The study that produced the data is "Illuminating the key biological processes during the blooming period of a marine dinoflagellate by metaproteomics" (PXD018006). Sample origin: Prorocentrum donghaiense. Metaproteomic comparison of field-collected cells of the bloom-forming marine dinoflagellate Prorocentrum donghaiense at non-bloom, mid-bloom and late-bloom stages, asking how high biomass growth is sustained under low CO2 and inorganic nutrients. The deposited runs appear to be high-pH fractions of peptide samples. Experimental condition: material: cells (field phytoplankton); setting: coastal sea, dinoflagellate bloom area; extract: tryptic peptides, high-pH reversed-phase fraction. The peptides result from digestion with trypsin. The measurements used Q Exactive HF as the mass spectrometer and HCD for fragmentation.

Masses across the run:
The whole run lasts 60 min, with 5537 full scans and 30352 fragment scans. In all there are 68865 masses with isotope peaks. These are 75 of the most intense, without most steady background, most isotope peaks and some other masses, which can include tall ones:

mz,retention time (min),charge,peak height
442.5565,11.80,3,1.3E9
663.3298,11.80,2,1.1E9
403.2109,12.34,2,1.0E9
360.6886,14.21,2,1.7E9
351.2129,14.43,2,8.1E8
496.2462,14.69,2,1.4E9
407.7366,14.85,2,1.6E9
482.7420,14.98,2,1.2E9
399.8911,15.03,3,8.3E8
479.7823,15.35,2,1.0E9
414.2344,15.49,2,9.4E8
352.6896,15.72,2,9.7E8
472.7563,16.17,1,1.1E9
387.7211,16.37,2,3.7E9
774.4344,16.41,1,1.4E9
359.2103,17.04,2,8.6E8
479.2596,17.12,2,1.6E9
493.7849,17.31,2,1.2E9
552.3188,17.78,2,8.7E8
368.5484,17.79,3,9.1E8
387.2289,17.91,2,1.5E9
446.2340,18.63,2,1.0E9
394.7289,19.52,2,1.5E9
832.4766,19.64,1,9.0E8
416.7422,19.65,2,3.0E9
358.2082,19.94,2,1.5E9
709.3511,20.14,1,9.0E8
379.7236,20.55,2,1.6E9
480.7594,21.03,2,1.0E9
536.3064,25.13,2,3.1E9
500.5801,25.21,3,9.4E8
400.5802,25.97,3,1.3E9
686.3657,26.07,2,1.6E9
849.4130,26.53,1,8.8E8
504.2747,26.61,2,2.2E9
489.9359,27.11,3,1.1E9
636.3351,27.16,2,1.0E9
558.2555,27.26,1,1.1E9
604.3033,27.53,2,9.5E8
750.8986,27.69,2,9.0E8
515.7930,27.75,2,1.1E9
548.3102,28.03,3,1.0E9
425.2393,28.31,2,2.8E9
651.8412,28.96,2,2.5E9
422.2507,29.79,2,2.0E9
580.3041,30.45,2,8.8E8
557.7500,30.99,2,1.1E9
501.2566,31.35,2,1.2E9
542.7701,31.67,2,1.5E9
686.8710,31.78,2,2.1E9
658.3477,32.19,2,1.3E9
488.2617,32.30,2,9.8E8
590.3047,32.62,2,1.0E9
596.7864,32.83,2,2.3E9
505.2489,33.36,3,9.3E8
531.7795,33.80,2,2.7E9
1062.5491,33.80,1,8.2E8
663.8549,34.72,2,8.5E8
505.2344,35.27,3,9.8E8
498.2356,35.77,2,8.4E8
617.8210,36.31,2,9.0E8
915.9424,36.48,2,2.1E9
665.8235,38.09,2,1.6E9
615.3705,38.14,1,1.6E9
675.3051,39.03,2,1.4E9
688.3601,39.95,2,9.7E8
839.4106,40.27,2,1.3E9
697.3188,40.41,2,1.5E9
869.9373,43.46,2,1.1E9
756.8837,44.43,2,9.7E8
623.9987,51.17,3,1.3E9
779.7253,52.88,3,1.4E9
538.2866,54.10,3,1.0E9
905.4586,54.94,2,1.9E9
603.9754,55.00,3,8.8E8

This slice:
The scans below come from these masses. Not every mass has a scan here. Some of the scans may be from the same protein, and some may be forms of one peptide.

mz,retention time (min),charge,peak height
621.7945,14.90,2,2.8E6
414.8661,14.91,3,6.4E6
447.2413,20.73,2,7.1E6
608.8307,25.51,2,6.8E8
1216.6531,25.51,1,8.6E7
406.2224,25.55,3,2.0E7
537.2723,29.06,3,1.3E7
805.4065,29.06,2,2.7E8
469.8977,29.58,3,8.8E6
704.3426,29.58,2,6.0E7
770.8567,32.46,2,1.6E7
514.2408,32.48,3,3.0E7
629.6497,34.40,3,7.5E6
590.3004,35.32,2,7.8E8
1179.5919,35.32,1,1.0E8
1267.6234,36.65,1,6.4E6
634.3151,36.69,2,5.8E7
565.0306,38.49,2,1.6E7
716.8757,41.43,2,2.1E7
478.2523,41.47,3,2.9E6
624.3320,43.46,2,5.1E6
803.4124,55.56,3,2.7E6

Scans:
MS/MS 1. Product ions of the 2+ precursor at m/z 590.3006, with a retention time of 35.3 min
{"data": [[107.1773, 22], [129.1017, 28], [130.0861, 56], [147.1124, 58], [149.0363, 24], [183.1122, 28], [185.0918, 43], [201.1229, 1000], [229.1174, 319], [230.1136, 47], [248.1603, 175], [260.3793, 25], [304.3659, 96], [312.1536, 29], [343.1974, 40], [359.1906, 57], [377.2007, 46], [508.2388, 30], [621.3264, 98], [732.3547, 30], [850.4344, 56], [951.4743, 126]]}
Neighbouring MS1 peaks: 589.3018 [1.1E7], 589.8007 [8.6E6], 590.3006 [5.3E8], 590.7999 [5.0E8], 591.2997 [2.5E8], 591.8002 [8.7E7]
Fragment ions:
* 147.11 = y1+
* 248.16 = y2+
* 377.20 = y3+
* 508.24 = y4+
* 621.33 = y5+
* 850.43 = y7+
* 951.47 = y8+
* 229.12 = b2+
* 129.10 = y1-H2O+
* 130.09 = y1-NH3+
* 359.19 = y3-H2O+
* 732.35 = y6-NH3+
* 312.15 = b3-H2O+
* 201.12 = a2+
* 230.11 = internal TQ
* 343.20 = internal TQL
Match: DLTTQLMETK
Conf.: near certain
Protein: Uncharacterized protein (PCOR1329_LOCUS21123, A0ABN9RK78, Prorocentrum cordatum)

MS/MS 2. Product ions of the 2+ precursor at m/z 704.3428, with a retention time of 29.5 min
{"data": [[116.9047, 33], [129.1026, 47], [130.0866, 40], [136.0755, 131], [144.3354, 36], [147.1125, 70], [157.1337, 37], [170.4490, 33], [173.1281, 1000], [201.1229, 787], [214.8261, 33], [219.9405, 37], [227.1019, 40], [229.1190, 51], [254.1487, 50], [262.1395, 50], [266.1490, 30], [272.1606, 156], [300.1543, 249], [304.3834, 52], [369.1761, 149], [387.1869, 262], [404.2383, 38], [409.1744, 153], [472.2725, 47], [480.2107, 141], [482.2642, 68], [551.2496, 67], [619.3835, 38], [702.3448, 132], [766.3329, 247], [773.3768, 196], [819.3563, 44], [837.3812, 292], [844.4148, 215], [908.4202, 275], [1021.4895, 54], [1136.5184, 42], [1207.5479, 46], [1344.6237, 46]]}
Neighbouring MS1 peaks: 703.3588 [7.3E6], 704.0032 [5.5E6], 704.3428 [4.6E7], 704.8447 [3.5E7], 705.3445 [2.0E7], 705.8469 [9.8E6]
Fragment ions:
* 147.11 = y1+
* 262.14 = y2+
* 409.17 = y3+
* 480.21 = y4+
* 551.25 = y5+
* 766.33 = y7+
* 837.38 = y8+
* 908.42 = y9+
* 1021.49 = y10+
* 1136.52 = y11+
* 1207.55 = y12+
* 201.12 = b2+
* 272.16 = b3+
* 387.19 = b4+
* 129.10 = y1-H2O+
* 130.09 = y1-NH3+
* 702.34 = y7-CH4SO+
* 773.38 = y8-CH4SO+
* 819.36 = y8-H2O+
* 844.41 = y9-CH4SO+
* 254.15 = b3-H2O+
* 369.18 = b4-H2O+
* 482.26 = b5-H2O+
* 173.13 = a2+
* 229.12 = internal DL
* 300.15 = internal LAD
Match: SLADLAASQAAM[Oxidation]DK
Conf.: near certain
Protein: Uncharacterized protein (PCOR1329_LOCUS30083, A0ABN9SJD3, Prorocentrum cordatum)

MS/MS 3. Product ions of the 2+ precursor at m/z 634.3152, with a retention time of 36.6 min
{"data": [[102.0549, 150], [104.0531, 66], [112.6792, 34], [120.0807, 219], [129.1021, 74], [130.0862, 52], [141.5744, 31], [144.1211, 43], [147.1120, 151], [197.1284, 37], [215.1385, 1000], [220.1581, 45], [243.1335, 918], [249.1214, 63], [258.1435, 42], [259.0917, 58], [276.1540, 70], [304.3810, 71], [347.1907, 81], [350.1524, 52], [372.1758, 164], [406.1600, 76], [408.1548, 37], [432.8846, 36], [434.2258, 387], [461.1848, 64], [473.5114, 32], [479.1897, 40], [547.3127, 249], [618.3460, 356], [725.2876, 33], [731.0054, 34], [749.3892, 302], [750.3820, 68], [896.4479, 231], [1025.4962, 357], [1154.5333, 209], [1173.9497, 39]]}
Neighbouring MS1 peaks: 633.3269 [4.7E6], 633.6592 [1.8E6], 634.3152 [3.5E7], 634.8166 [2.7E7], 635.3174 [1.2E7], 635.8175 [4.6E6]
Fragment ions:
* 147.11 = y1+
* 276.15 = y2+
* 347.19 = y3+
* 434.23 = y4+
* 547.31 = y5+
* 618.35 = y6+
* 749.39 = y7+
* 896.45 = y8+
* 1025.50 = y9+
* 1154.53 = y10+
* 243.13 = b2+
* 372.18 = b3+
* 129.10 = y1-H2O+
* 130.09 = y1-NH3+
* 258.14 = y2-H2O+
* 215.14 = a2+
* 259.09 = internal EE
* 350.15 = internal FMA
* 406.16 = internal EEF
* 408.15 = internal EFM
* 102.05 = imm E
* 104.05 = imm M
* 120.08 = imm F
Match: IEEFMALSAEK
Conf.: near certain
Protein: Uncharacterized protein (PCOR1329_LOCUS47483, A0ABN9UCZ9, Prorocentrum cordatum)

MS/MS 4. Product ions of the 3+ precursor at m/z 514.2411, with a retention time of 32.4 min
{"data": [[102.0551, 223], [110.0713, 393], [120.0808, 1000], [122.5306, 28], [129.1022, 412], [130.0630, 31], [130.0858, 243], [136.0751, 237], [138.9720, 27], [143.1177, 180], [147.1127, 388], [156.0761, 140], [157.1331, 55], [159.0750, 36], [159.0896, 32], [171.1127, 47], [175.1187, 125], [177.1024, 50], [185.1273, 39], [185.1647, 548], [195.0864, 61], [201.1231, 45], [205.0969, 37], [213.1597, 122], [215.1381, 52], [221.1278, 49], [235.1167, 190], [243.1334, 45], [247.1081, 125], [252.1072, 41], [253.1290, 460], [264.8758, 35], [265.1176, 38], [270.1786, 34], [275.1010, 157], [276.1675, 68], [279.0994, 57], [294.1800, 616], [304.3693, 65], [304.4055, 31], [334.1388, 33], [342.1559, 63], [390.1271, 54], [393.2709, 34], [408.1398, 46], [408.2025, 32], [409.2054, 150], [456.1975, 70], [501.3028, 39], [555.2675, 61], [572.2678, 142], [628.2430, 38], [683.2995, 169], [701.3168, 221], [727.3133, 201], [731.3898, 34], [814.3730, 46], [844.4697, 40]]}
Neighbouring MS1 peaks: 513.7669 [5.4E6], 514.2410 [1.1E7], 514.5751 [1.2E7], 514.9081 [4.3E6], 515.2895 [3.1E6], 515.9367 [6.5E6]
Fragment ions:
* 147.11 = y1+
* 294.18 = y2+
* 409.21 = y3+
* 572.27 = y4+
* 701.32 = y5+
* 205.10 = b2+
* 342.16 = b3+
* 456.20 = b4+
* 555.27 = b5+
* 727.31 = b7+
* 129.10 = y1-H2O+
* 130.09 = y1-NH3+
* 276.17 = y2-H2O+
* 683.30 = y5-H2O+
* 177.10 = a2+
* 143.12 = internal GI-CO
* 171.11 = internal GI
* 195.09 = internal GH
* 215.14 = internal IE-CO
* 243.13 = internal IE
* 252.11 = internal HN
* 279.10 = internal YD
* 390.13 = internal EYD-H2O
* 408.14 = internal EYD
* 102.06 = imm E
* 110.07 = imm H
* 120.08 = imm F
* 136.08 = imm Y
Match: FGHNVDGIEYDFK
Conf.: near certain
Protein: Uncharacterized protein (PCOR1329_LOCUS46596, A0ABN9UA07, Prorocentrum cordatum)

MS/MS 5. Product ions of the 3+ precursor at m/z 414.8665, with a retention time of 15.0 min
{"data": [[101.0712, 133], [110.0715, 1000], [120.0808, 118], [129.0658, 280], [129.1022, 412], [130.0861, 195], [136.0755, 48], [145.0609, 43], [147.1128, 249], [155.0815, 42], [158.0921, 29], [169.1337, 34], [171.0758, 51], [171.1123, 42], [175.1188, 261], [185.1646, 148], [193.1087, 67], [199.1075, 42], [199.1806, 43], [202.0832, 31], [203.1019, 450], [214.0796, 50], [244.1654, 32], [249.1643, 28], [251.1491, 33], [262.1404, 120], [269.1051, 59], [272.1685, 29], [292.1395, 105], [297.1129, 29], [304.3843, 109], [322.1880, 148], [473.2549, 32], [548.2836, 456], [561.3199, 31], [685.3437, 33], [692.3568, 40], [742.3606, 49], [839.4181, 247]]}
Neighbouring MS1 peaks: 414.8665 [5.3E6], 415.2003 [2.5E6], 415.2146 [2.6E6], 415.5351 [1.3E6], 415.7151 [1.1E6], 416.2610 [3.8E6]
Fragment ions:
* 175.12 = y1+
* 322.19 = y2+
* 548.28 = y4+
* 685.34 = y5+
* 742.36 = y6+
* 839.42 = y7+
* 129.07 = b2+
* 158.09 = y1-NH3+
* 101.07 = a2+
* 145.06 = internal GS
* 155.08 = internal PG
* 171.11 = internal TP-CO
* 199.11 = internal TP
* 292.14 = internal PGH
* 110.07 = imm H
* 120.08 = imm F
Match: AGSSTPGHPEFR
Conf.: very likely
Protein: Transketolase-like pyrimidine-binding domain-containing protein (PCOR1329_LOCUS22205, A0ABN9RN29, Prorocentrum cordatum)

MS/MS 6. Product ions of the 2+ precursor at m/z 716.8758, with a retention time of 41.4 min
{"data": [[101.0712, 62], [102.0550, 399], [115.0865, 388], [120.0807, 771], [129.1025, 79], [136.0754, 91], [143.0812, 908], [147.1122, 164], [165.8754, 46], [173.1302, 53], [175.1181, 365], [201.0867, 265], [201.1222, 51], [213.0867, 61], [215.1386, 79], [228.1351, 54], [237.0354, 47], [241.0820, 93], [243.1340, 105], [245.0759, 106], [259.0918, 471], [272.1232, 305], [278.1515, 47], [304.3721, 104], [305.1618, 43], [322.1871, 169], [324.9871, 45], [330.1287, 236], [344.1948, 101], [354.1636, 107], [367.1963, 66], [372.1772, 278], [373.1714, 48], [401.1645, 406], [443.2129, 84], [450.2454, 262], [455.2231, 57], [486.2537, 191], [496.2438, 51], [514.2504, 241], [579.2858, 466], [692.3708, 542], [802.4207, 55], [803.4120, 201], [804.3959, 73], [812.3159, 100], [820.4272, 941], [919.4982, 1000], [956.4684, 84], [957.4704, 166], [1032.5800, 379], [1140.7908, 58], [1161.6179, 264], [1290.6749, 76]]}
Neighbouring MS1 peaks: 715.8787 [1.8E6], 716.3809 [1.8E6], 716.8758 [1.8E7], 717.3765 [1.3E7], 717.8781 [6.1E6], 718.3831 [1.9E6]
Fragment ions:
* 175.12 = y1+
* 322.19 = y2+
* 450.25 = y3+
* 579.29 = y4+
* 692.37 = y5+
* 820.43 = y6+
* 919.50 = y7+
* 1032.58 = y8+
* 1161.62 = y9+
* 1290.67 = y10+
* 143.08 = b2+
* 272.12 = b3+
* 401.16 = b4+
* 514.25 = b5+
* 305.16 = y2-NH3+
* 802.42 = y6-H2O+
* 803.41 = y6-NH3+
* 496.24 = b5-H2O+
* 115.09 = a2+
* 373.17 = a4+
* 486.25 = a5+
* 201.09 = internal AE
* 215.14 = internal EL-CO
* 228.14 = internal VQ
* 241.08 = internal EE-H2O
* 243.13 = internal EL
* 259.09 = internal EE
* 330.13 = internal AEE
* 354.16 = internal EEL-H2O
* 372.18 = internal EEL
* 443.21 = internal AEEL
* 101.07 = imm Q
* 102.06 = imm E
* 120.08 = imm F
Match: AAEELVQLEQFR
Conf.: near certain
Protein: SPX domain-containing protein (PCOR1329_LOCUS53662, A0ABN9V3X8, Prorocentrum cordatum)

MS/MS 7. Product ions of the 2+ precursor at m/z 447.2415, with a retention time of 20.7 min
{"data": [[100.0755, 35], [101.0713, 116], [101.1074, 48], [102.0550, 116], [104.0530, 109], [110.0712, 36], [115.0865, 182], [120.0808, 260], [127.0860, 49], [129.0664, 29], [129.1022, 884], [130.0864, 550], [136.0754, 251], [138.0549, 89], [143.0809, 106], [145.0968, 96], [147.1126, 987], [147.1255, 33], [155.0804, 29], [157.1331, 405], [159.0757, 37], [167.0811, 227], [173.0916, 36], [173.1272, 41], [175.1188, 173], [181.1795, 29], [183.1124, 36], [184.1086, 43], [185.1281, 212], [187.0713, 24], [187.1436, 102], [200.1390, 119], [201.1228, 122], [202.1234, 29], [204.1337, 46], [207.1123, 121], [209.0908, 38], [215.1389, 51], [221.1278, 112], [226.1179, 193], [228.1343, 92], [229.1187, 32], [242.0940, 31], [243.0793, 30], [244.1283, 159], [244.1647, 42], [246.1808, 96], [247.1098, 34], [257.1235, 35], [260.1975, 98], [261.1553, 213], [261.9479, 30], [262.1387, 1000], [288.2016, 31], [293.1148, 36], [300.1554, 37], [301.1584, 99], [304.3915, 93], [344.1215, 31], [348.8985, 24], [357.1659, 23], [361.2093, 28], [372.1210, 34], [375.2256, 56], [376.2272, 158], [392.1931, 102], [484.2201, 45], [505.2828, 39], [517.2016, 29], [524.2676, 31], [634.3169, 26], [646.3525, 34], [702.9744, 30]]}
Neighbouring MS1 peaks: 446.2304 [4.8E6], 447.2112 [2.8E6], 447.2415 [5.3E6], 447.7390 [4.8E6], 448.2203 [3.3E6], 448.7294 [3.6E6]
Fragment ions: no ion series assigned
Match: not identified

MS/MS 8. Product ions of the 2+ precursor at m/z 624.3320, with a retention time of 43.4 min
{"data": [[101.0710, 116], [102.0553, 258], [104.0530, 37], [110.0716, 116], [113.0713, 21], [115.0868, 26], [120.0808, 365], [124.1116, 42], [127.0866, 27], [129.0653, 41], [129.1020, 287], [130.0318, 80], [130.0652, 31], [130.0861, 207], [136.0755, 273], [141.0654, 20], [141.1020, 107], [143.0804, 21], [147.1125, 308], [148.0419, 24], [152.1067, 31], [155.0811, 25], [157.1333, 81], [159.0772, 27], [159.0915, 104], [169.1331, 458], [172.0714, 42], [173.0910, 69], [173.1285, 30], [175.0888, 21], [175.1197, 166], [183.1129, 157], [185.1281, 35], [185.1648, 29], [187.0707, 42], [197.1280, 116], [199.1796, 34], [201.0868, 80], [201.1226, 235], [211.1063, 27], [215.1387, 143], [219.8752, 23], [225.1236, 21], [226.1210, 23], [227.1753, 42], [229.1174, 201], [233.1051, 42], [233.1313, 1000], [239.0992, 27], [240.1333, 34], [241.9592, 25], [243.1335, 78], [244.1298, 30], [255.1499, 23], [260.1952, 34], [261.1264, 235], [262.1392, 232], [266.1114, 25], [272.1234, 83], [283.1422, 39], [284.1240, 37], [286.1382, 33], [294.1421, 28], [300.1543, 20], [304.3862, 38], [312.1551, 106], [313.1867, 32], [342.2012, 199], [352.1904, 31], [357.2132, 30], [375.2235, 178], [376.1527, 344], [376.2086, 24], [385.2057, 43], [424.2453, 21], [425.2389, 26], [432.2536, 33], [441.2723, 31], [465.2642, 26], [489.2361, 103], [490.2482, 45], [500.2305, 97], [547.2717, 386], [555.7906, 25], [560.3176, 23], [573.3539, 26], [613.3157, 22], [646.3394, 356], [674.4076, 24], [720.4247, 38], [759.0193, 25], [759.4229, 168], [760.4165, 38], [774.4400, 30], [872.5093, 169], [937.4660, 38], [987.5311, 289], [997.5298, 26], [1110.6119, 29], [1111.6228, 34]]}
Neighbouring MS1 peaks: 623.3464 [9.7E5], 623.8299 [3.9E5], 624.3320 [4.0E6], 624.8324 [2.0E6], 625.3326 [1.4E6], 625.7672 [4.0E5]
Fragment ions:
* 147.11 = y1+
* 262.14 = y2+
* 375.22 = y3+
* 490.25 = y4+
* 547.27 = y5+
* 646.34 = y6+
* 759.42 = y7+
* 872.51 = y8+
* 987.53 = y9+
* 261.13 = b2+
* 376.15 = b3+
* 489.24 = b4+
* 129.10 = y1-H2O+
* 130.09 = y1-NH3+
* 244.13 = y2-H2O+
* 357.21 = y3-H2O+
* 197.13 = b2-CH4SO+
* 312.16 = b3-CH4SO+
* 425.24 = b4-CH4SO+
* 233.13 = a2+
* 199.18 = internal LL-CO
* 201.12 = internal LD-CO
* 227.18 = internal LL
* 229.12 = internal LD
* 272.12 = internal VGD
* 286.14 = internal GDL
* 342.20 = internal LDL
* 385.21 = internal LVGD
* 441.27 = internal DLLV
* 104.05 = imm M
Match: M[Oxidation]LDLLVGDLDK
Conf.: near certain
Protein: Uncharacterized protein (PCOR1329_LOCUS21123, A0ABN9RK78, Prorocentrum cordatum)

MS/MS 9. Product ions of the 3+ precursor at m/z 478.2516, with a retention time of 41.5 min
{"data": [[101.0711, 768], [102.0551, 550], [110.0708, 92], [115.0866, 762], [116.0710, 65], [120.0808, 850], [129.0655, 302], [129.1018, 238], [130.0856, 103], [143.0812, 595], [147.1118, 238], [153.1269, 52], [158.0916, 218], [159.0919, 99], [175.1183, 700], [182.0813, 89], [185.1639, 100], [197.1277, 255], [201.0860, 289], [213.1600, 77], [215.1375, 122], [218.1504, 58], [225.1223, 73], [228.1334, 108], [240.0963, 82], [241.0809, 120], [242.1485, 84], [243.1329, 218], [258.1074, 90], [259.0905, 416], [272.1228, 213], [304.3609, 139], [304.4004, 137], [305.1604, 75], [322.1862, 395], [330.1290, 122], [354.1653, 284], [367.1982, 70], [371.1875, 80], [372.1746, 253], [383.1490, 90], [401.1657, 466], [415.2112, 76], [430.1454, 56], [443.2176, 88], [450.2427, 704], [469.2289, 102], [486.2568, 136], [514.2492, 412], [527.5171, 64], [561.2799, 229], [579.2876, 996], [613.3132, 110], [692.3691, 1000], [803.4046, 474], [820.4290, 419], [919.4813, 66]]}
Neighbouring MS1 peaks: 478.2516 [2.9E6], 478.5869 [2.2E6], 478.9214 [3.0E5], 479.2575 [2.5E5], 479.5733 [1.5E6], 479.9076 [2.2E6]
Same neutral mass as scan 6, at another charge and at about the same time. The peaks in common include scan 6's b4+, b5+, y1+, y2+, y3+, y4+, y5+ and y6+.
Fragment ions:
* 175.12 = y1+
* 322.19 = y2+
* 450.24 = y3+
* 579.29 = y4+
* 692.37 = y5+
* 820.43 = y6+
* 143.08 = b2+
* 272.12 = b3+
* 401.17 = b4+
* 514.25 = b5+
* 613.31 = b6+
* 158.09 = y1-NH3+
* 305.16 = y2-NH3+
* 561.28 = y4-H2O+
* 803.40 = y6-NH3+
* 115.09 = a2+
* 486.26 = a5+
* 185.16 = internal LV-CO
* 201.09 = internal AE
* 213.16 = internal LV
* 215.14 = internal EL-CO
* 225.12 = internal EL-H2O
* 228.13 = internal VQ
* 240.10 = internal EQ-H2O
* 241.08 = internal EE-H2O
* 242.15 = internal QL
* 243.13 = internal EL
* 258.11 = internal EQ
* 259.09 = internal EE
* 330.13 = internal AEE
* 354.17 = internal EEL-H2O
* 372.17 = internal EEL
* 101.07 = imm Q
* 102.06 = imm E
* 120.08 = imm F
Match: AAEELVQLEQFR
Conf.: near certain
Protein: SPX domain-containing protein (PCOR1329_LOCUS53662, A0ABN9V3X8, Prorocentrum cordatum)

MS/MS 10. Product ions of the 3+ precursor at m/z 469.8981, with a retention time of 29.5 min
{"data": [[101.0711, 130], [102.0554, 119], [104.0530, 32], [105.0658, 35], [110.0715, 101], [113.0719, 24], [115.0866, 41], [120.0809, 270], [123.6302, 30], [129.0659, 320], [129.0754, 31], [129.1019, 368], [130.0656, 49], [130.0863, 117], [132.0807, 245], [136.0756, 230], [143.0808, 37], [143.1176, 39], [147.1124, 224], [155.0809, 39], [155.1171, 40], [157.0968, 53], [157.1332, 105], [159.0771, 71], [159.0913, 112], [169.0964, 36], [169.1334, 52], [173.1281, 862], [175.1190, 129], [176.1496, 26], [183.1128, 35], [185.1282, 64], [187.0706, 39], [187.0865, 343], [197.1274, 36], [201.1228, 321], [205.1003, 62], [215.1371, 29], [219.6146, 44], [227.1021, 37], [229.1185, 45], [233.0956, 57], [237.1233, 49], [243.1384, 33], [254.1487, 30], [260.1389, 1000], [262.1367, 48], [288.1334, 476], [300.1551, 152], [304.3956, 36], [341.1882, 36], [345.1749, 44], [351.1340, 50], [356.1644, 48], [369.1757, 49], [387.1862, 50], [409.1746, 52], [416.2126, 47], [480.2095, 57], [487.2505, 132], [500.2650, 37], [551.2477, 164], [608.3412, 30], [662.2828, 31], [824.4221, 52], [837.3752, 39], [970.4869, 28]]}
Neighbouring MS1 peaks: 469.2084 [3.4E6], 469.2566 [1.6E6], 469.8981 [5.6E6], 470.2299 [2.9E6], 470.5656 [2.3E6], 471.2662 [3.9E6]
The same neutral mass as scan 2, in a different charge state and at about the same time. Shared peaks include scan 2's b2+, b4+, y1+, y2+, y3+, y4+, y5+ and y8+.
Fragment ions:
* 147.11 = y1+
* 262.14 = y2+
* 409.17 = y3+
* 480.21 = y4+
* 551.25 = y5+
* 837.38 = y8+
* 201.12 = b2+
* 387.19 = b4+
* 500.27 = b5+
* 129.10 = y1-H2O+
* 130.09 = y1-NH3+
* 345.17 = y3-CH4SO+
* 416.21 = y4-CH4SO+
* 487.25 = y5-CH4SO+
* 662.28 = y6-NH3+
* 183.11 = b2-H2O+
* 254.15 = b3-H2O+
* 369.18 = b4-H2O+
* 173.13 = a2+
* 300.16 = internal LAD
* 101.07 = imm Q
* 104.05 = imm M
Match: SLADLAASQAAM[Oxidation]DK
Conf.: near certain
Protein: Uncharacterized protein (PCOR1329_LOCUS30083, A0ABN9SJD3, Prorocentrum cordatum)

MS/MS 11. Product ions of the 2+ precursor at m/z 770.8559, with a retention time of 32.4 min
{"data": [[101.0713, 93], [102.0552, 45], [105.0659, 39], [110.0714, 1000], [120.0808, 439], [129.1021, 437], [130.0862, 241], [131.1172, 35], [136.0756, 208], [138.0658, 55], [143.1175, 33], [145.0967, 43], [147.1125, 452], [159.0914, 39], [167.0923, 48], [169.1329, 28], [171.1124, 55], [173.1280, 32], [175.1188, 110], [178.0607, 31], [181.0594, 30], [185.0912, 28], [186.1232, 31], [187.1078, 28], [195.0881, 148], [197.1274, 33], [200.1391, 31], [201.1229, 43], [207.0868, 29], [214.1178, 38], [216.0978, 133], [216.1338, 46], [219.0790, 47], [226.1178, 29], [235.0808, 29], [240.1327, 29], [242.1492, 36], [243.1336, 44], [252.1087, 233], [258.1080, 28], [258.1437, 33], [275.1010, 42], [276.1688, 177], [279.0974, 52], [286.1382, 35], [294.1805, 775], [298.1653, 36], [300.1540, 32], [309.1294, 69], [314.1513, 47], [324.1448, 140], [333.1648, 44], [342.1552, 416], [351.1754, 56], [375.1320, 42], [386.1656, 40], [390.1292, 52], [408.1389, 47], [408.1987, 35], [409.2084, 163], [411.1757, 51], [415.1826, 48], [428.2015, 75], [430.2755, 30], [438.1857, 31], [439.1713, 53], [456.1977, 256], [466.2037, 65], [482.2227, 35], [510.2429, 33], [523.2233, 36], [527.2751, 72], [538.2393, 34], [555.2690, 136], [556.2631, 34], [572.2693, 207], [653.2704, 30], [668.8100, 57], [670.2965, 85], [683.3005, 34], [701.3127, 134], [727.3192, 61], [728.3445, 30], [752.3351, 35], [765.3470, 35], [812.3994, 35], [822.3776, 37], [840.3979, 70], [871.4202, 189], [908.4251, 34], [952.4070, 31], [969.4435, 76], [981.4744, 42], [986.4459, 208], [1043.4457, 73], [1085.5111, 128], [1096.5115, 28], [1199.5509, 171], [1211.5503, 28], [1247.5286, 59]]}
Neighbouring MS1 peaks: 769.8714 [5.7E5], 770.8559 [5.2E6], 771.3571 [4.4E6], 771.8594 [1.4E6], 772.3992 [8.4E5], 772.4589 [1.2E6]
The same neutral mass as scan 4, in a different charge state and at about the same time. Shared peaks include scan 4's b4+, b5+, b7+, y1+, y2+, y3+, y4+ and y5+.
Fragment ions:
* 147.11 = y1+
* 294.18 = y2+
* 409.21 = y3+
* 572.27 = y4+
* 701.31 = y5+
* 871.42 = y7+
* 986.45 = y8+
* 1085.51 = y9+
* 1199.55 = y10+
* 668.81 = y11++
* 342.16 = b3+
* 456.20 = b4+
* 555.27 = b5+
* 670.30 = b6+
* 727.32 = b7+
* 840.40 = b8+
* 969.44 = b9+
* 1247.53 = b11+
* 129.10 = y1-H2O+
* 130.09 = y1-NH3+
* 276.17 = y2-H2O+
* 683.30 = y5-H2O+
* 324.14 = b3-H2O+
* 438.19 = b4-H2O+
* 439.17 = b4-NH3+
* 538.24 = b5-NH3+
* 653.27 = b6-NH3+
* 952.41 = b9-NH3+
* 428.20 = a4+
* 527.28 = a5+
* 812.40 = a8+
* 143.12 = internal GI-CO
* 167.09 = internal GH-CO
* 171.11 = internal GI
* 186.12 = internal NV-CO
* 195.09 = internal GH
* 214.12 = internal NV
* 243.13 = internal IE
* 252.11 = internal HN
* 279.10 = internal YD
* 286.14 = internal DGI
* 300.15 = internal GIE
* 309.13 = internal GHN
* 351.18 = internal HNV
* 386.17 = internal NVDG
* 390.13 = internal EYD-H2O
* 408.14 = internal EYD
* 408.20 = internal GHNV
* 415.18 = internal DGIE
* 466.20 = internal HNVD
* 102.06 = imm E
* 110.07 = imm H
* 120.08 = imm F
* 136.08 = imm Y
Match: FGHNVDGIEYDFK
Conf.: near certain
Protein: Uncharacterized protein (PCOR1329_LOCUS46596, A0ABN9UA07, Prorocentrum cordatum)

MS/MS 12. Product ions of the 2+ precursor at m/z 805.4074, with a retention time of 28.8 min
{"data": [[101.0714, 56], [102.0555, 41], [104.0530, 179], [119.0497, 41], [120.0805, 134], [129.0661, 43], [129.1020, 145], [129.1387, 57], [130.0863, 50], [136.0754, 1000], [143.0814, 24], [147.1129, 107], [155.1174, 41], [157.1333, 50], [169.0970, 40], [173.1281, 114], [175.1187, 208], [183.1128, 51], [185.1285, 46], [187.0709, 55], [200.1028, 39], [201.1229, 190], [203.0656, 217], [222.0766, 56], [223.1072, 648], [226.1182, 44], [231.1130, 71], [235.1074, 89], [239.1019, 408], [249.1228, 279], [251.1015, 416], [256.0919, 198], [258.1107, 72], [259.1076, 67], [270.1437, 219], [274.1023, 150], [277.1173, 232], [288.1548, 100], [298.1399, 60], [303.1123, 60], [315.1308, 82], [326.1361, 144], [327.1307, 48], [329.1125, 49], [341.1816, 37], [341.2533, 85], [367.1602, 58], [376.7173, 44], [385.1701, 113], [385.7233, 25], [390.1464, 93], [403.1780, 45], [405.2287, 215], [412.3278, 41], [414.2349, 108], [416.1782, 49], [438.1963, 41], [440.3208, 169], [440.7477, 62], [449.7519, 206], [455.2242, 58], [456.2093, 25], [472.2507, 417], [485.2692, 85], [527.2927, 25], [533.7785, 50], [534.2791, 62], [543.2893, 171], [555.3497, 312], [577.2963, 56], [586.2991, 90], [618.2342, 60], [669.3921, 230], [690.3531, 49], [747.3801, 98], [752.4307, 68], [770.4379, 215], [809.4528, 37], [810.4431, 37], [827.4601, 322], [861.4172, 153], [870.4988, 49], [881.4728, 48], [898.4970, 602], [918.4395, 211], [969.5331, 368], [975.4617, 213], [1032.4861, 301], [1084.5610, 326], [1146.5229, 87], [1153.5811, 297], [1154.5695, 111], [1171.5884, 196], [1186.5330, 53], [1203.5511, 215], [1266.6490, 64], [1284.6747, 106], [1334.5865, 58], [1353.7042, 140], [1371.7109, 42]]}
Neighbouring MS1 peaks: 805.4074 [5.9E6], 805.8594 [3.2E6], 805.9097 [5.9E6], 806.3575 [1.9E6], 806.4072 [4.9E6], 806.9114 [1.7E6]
Fragment ions:
* 239.10 = y2+
* 326.14 = y3+
* 341.25 = b3+
* 440.32 = b4+
* 555.35 = b5+
* 669.39 = b6+
* 770.44 = b7+
* 827.46 = b8+
* 414.23 = b8++
* 898.50 = b9+
* 449.75 = b9++
* 969.53 = b10+
* 485.27 = b10++
* 1084.56 = b11+
* 1171.59 = b12+
* 586.30 = b12++
* 1284.67 = b13+
* 1371.71 = b14+
* 752.43 = b7-H2O+
* 809.45 = b8-H2O+
* 405.23 = b8-H2O++
* 881.47 = b9-NH3+
* 440.75 = b9-H2O++
* 533.78 = b11-H2O++
* 1153.58 = b12-H2O+
* 1154.57 = b12-NH3+
* 577.30 = b12-H2O++
* 1353.70 = b14-H2O+
* 412.33 = a4+
* 870.50 = a9+
* 101.07 = internal GA-CO
* 129.07 = internal GA
* 143.08 = internal AA
* 173.13 = internal SL-CO
* 183.11 = internal SL-H2O
* 187.07 = internal AD
* 200.10 = internal GAA
* 201.12 = internal SL
* 203.07 = internal DS
* 223.11 = internal SY-CO
* 251.10 = internal SY
* 256.09 = internal ADS-H2O
* 270.14 = internal SLS-H2O
* 274.10 = internal ADS
* 288.15 = internal SLS
* 315.13 = internal GAAD
* 403.18 = internal DSLS
* 136.08 = imm Y
* 534.28 = b11-H2O++ M+1
Match: KVLVDNTGAADSLSYG
Conf.: near certain
Protein: Uncharacterized protein (PCOR1329_LOCUS30083, A0ABN9SJD3, Prorocentrum cordatum)

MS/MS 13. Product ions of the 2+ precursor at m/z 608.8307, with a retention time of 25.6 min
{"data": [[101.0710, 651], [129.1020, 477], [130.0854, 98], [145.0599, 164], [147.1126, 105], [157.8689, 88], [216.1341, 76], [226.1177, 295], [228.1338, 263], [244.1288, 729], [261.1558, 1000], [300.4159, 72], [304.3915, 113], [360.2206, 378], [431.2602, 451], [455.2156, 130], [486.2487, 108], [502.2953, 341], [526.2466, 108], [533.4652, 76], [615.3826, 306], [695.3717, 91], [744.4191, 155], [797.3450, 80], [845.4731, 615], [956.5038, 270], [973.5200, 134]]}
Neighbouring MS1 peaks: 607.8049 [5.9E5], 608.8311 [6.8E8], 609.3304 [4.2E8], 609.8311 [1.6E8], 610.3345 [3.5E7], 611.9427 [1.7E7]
Fragment ions:
* 147.11 = y1+
* 261.16 = y2+
* 360.22 = y3+
* 431.26 = y4+
* 502.30 = y5+
* 615.38 = y6+
* 744.42 = y7+
* 845.47 = y8+
* 973.52 = y9+
* 145.06 = b2+
* 244.13 = b3+
* 956.50 = b10+
* 129.10 = y1-H2O+
* 130.09 = y1-NH3+
* 226.12 = b3-H2O+
* 216.13 = a3+
* 228.13 = internal VQ
* 101.07 = imm Q
Match: SGVQTELAAVNK
Conf.: near certain
Protein: Uncharacterized protein (PCOR1329_LOCUS30083, A0ABN9SJD3, Prorocentrum cordatum)

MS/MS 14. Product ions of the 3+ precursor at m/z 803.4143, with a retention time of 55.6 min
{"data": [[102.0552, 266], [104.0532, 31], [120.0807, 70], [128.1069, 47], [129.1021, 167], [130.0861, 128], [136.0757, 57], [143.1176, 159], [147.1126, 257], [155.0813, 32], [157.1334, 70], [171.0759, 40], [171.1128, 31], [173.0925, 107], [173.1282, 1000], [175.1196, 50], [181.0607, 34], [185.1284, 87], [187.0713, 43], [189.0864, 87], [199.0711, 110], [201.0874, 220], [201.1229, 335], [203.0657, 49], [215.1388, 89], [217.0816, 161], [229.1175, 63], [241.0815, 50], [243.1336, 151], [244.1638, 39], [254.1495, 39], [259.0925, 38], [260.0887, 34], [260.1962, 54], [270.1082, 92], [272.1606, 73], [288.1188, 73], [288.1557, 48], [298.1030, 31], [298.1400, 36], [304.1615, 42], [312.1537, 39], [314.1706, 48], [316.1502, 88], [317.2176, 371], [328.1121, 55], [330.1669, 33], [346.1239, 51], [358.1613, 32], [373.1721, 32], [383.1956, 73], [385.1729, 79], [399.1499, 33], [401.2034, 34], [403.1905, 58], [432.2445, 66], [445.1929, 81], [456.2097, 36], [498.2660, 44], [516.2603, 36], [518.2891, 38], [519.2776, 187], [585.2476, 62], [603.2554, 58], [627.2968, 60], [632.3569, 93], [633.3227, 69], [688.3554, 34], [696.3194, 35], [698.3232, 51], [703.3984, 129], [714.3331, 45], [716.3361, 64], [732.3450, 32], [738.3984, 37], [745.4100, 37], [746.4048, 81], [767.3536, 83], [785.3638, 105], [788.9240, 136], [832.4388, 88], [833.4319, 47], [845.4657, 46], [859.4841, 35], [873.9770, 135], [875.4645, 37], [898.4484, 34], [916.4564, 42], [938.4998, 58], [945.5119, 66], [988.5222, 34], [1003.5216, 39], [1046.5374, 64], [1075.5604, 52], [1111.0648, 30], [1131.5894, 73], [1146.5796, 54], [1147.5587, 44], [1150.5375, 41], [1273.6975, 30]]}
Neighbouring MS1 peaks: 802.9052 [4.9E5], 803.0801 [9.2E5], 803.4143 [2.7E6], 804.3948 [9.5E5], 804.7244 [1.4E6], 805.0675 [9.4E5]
Fragment ions:
* 175.12 = y1+
* 304.16 = y2+
* 518.29 = y4+
* 633.32 = y5+
* 746.40 = y6+
* 859.48 = y7+
* 988.52 = y8+
* 1075.56 = y9+
* 873.98 = y15++
* 201.09 = b2+
* 732.35 = b7+
* 714.33 = b7-H2O+
* 102.06 = a1+
* 173.09 = a2+
* 120.08 = imm F
Match: EAAEFLAEKTELSEIIDTLER selected as M+1
Conf.: very likely
Protein: Uncharacterized protein (PCOR1329_LOCUS30083, A0ABN9SJD3, Prorocentrum cordatum)

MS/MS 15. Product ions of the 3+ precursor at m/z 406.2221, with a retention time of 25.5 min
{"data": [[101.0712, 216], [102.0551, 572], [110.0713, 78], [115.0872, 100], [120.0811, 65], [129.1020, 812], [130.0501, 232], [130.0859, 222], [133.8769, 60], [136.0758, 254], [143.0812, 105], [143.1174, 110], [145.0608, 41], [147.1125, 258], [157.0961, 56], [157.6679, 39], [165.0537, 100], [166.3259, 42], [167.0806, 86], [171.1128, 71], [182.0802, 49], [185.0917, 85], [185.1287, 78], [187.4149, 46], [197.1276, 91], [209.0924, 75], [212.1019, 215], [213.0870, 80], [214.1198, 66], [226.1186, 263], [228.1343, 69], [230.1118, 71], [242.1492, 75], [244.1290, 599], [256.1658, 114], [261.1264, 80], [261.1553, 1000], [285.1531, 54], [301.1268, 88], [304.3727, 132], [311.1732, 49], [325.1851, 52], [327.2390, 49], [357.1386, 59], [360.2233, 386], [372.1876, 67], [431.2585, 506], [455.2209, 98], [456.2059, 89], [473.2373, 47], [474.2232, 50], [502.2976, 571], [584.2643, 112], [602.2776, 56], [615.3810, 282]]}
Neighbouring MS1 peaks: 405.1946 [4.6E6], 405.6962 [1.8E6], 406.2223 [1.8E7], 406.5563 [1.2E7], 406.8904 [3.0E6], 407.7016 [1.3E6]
The same neutral mass as scan 13, at another charge and at about the same time. Recurring here: that scan's b2+, b3+, y1+, y2+, y3+, y4+, y5+ and y6+.
Fragment ions:
* 147.11 = y1+
* 261.16 = y2+
* 360.22 = y3+
* 431.26 = y4+
* 502.30 = y5+
* 615.38 = y6+
* 145.06 = b2+
* 244.13 = b3+
* 372.19 = b4+
* 473.24 = b5+
* 602.28 = b6+
* 129.10 = y1-H2O+
* 130.09 = y1-NH3+
* 226.12 = b3-H2O+
* 455.22 = b5-H2O+
* 456.21 = b5-NH3+
* 584.26 = b6-H2O+
* 115.09 = internal AA-CO
* 143.08 = internal AA
* 143.12 = internal AV-CO
* 157.10 = internal GV
* 171.11 = internal AV
* 185.13 = internal LA
* 212.10 = internal QT-H2O
* 214.12 = internal VN
* 228.13 = internal VQ
* 230.11 = internal QT
* 242.15 = internal AAV
* 256.17 = internal LAA
* 285.15 = internal GVQ
* 101.07 = imm Q
* 102.06 = imm E
Match: SGVQTELAAVNK
Conf.: near certain
Protein: Uncharacterized protein (PCOR1329_LOCUS30083, A0ABN9SJD3, Prorocentrum cordatum)

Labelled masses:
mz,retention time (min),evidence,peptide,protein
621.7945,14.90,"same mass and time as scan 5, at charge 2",AGSSTPGHPEFR,Transketolase-like pyrimidine-binding domain-containing protein (A0ABN9RN29)
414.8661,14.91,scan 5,AGSSTPGHPEFR,Transketolase-like pyrimidine-binding domain-containing protein (A0ABN9RN29)
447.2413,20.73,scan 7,unlabelled,-
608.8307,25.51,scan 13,SGVQTELAAVNK,Uncharacterized protein (A0ABN9SJD3)
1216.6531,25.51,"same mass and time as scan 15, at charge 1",SGVQTELAAVNK,Uncharacterized protein (A0ABN9SJD3)
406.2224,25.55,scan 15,SGVQTELAAVNK,Uncharacterized protein (A0ABN9SJD3)
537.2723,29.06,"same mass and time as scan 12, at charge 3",KVLVDNTGAADSLSYG,Uncharacterized protein (A0ABN9SJD3)
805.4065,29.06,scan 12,KVLVDNTGAADSLSYG,Uncharacterized protein (A0ABN9SJD3)
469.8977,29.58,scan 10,SLADLAASQAAM[Oxidation]DK,Uncharacterized protein (A0ABN9SJD3)
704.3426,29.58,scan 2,SLADLAASQAAM[Oxidation]DK,Uncharacterized protein (A0ABN9SJD3)
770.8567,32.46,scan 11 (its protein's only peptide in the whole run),FGHNVDGIEYDFK,Uncharacterized protein (A0ABN9UA07) (rests on one peptide)
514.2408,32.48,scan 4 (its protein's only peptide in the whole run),FGHNVDGIEYDFK,Uncharacterized protein (A0ABN9UA07) (rests on one peptide)
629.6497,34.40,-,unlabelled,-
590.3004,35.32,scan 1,DLTTQLMETK,Uncharacterized protein (A0ABN9RK78)
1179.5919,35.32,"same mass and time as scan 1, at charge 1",DLTTQLMETK,Uncharacterized protein (A0ABN9RK78)
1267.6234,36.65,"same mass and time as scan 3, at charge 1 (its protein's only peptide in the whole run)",IEEFMALSAEK,Uncharacterized protein (A0ABN9UCZ9) (rests on one peptide)
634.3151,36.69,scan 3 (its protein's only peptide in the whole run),IEEFMALSAEK,Uncharacterized protein (A0ABN9UCZ9) (rests on one peptide)
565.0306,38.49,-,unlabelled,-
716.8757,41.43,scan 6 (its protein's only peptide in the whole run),AAEELVQLEQFR,SPX domain-containing protein (A0ABN9V3X8) (rests on one peptide)
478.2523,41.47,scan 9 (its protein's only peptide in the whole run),AAEELVQLEQFR,SPX domain-containing protein (A0ABN9V3X8) (rests on one peptide)
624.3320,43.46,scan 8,M[Oxidation]LDLLVGDLDK,Uncharacterized protein (A0ABN9RK78)
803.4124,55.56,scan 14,EAAEFLAEKTELSEIIDTLER selected as M+1,Uncharacterized protein (A0ABN9SJD3)

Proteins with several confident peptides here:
- Scans 1 and 8: 2 peptides of Uncharacterized protein (PCOR1329_LOCUS21123, A0ABN9RK78, Prorocentrum cordatum). These scans cover residues 56-66 and 123-132 of its 135 residues.
- Scans 2, 10, 12, 13, 14 and 15: 4 peptides of Uncharacterized protein (PCOR1329_LOCUS30083, A0ABN9SJD3, Prorocentrum cordatum). These scans cover residues 118-138, 325-340, 471-484 and 531-542 of its 603 residues.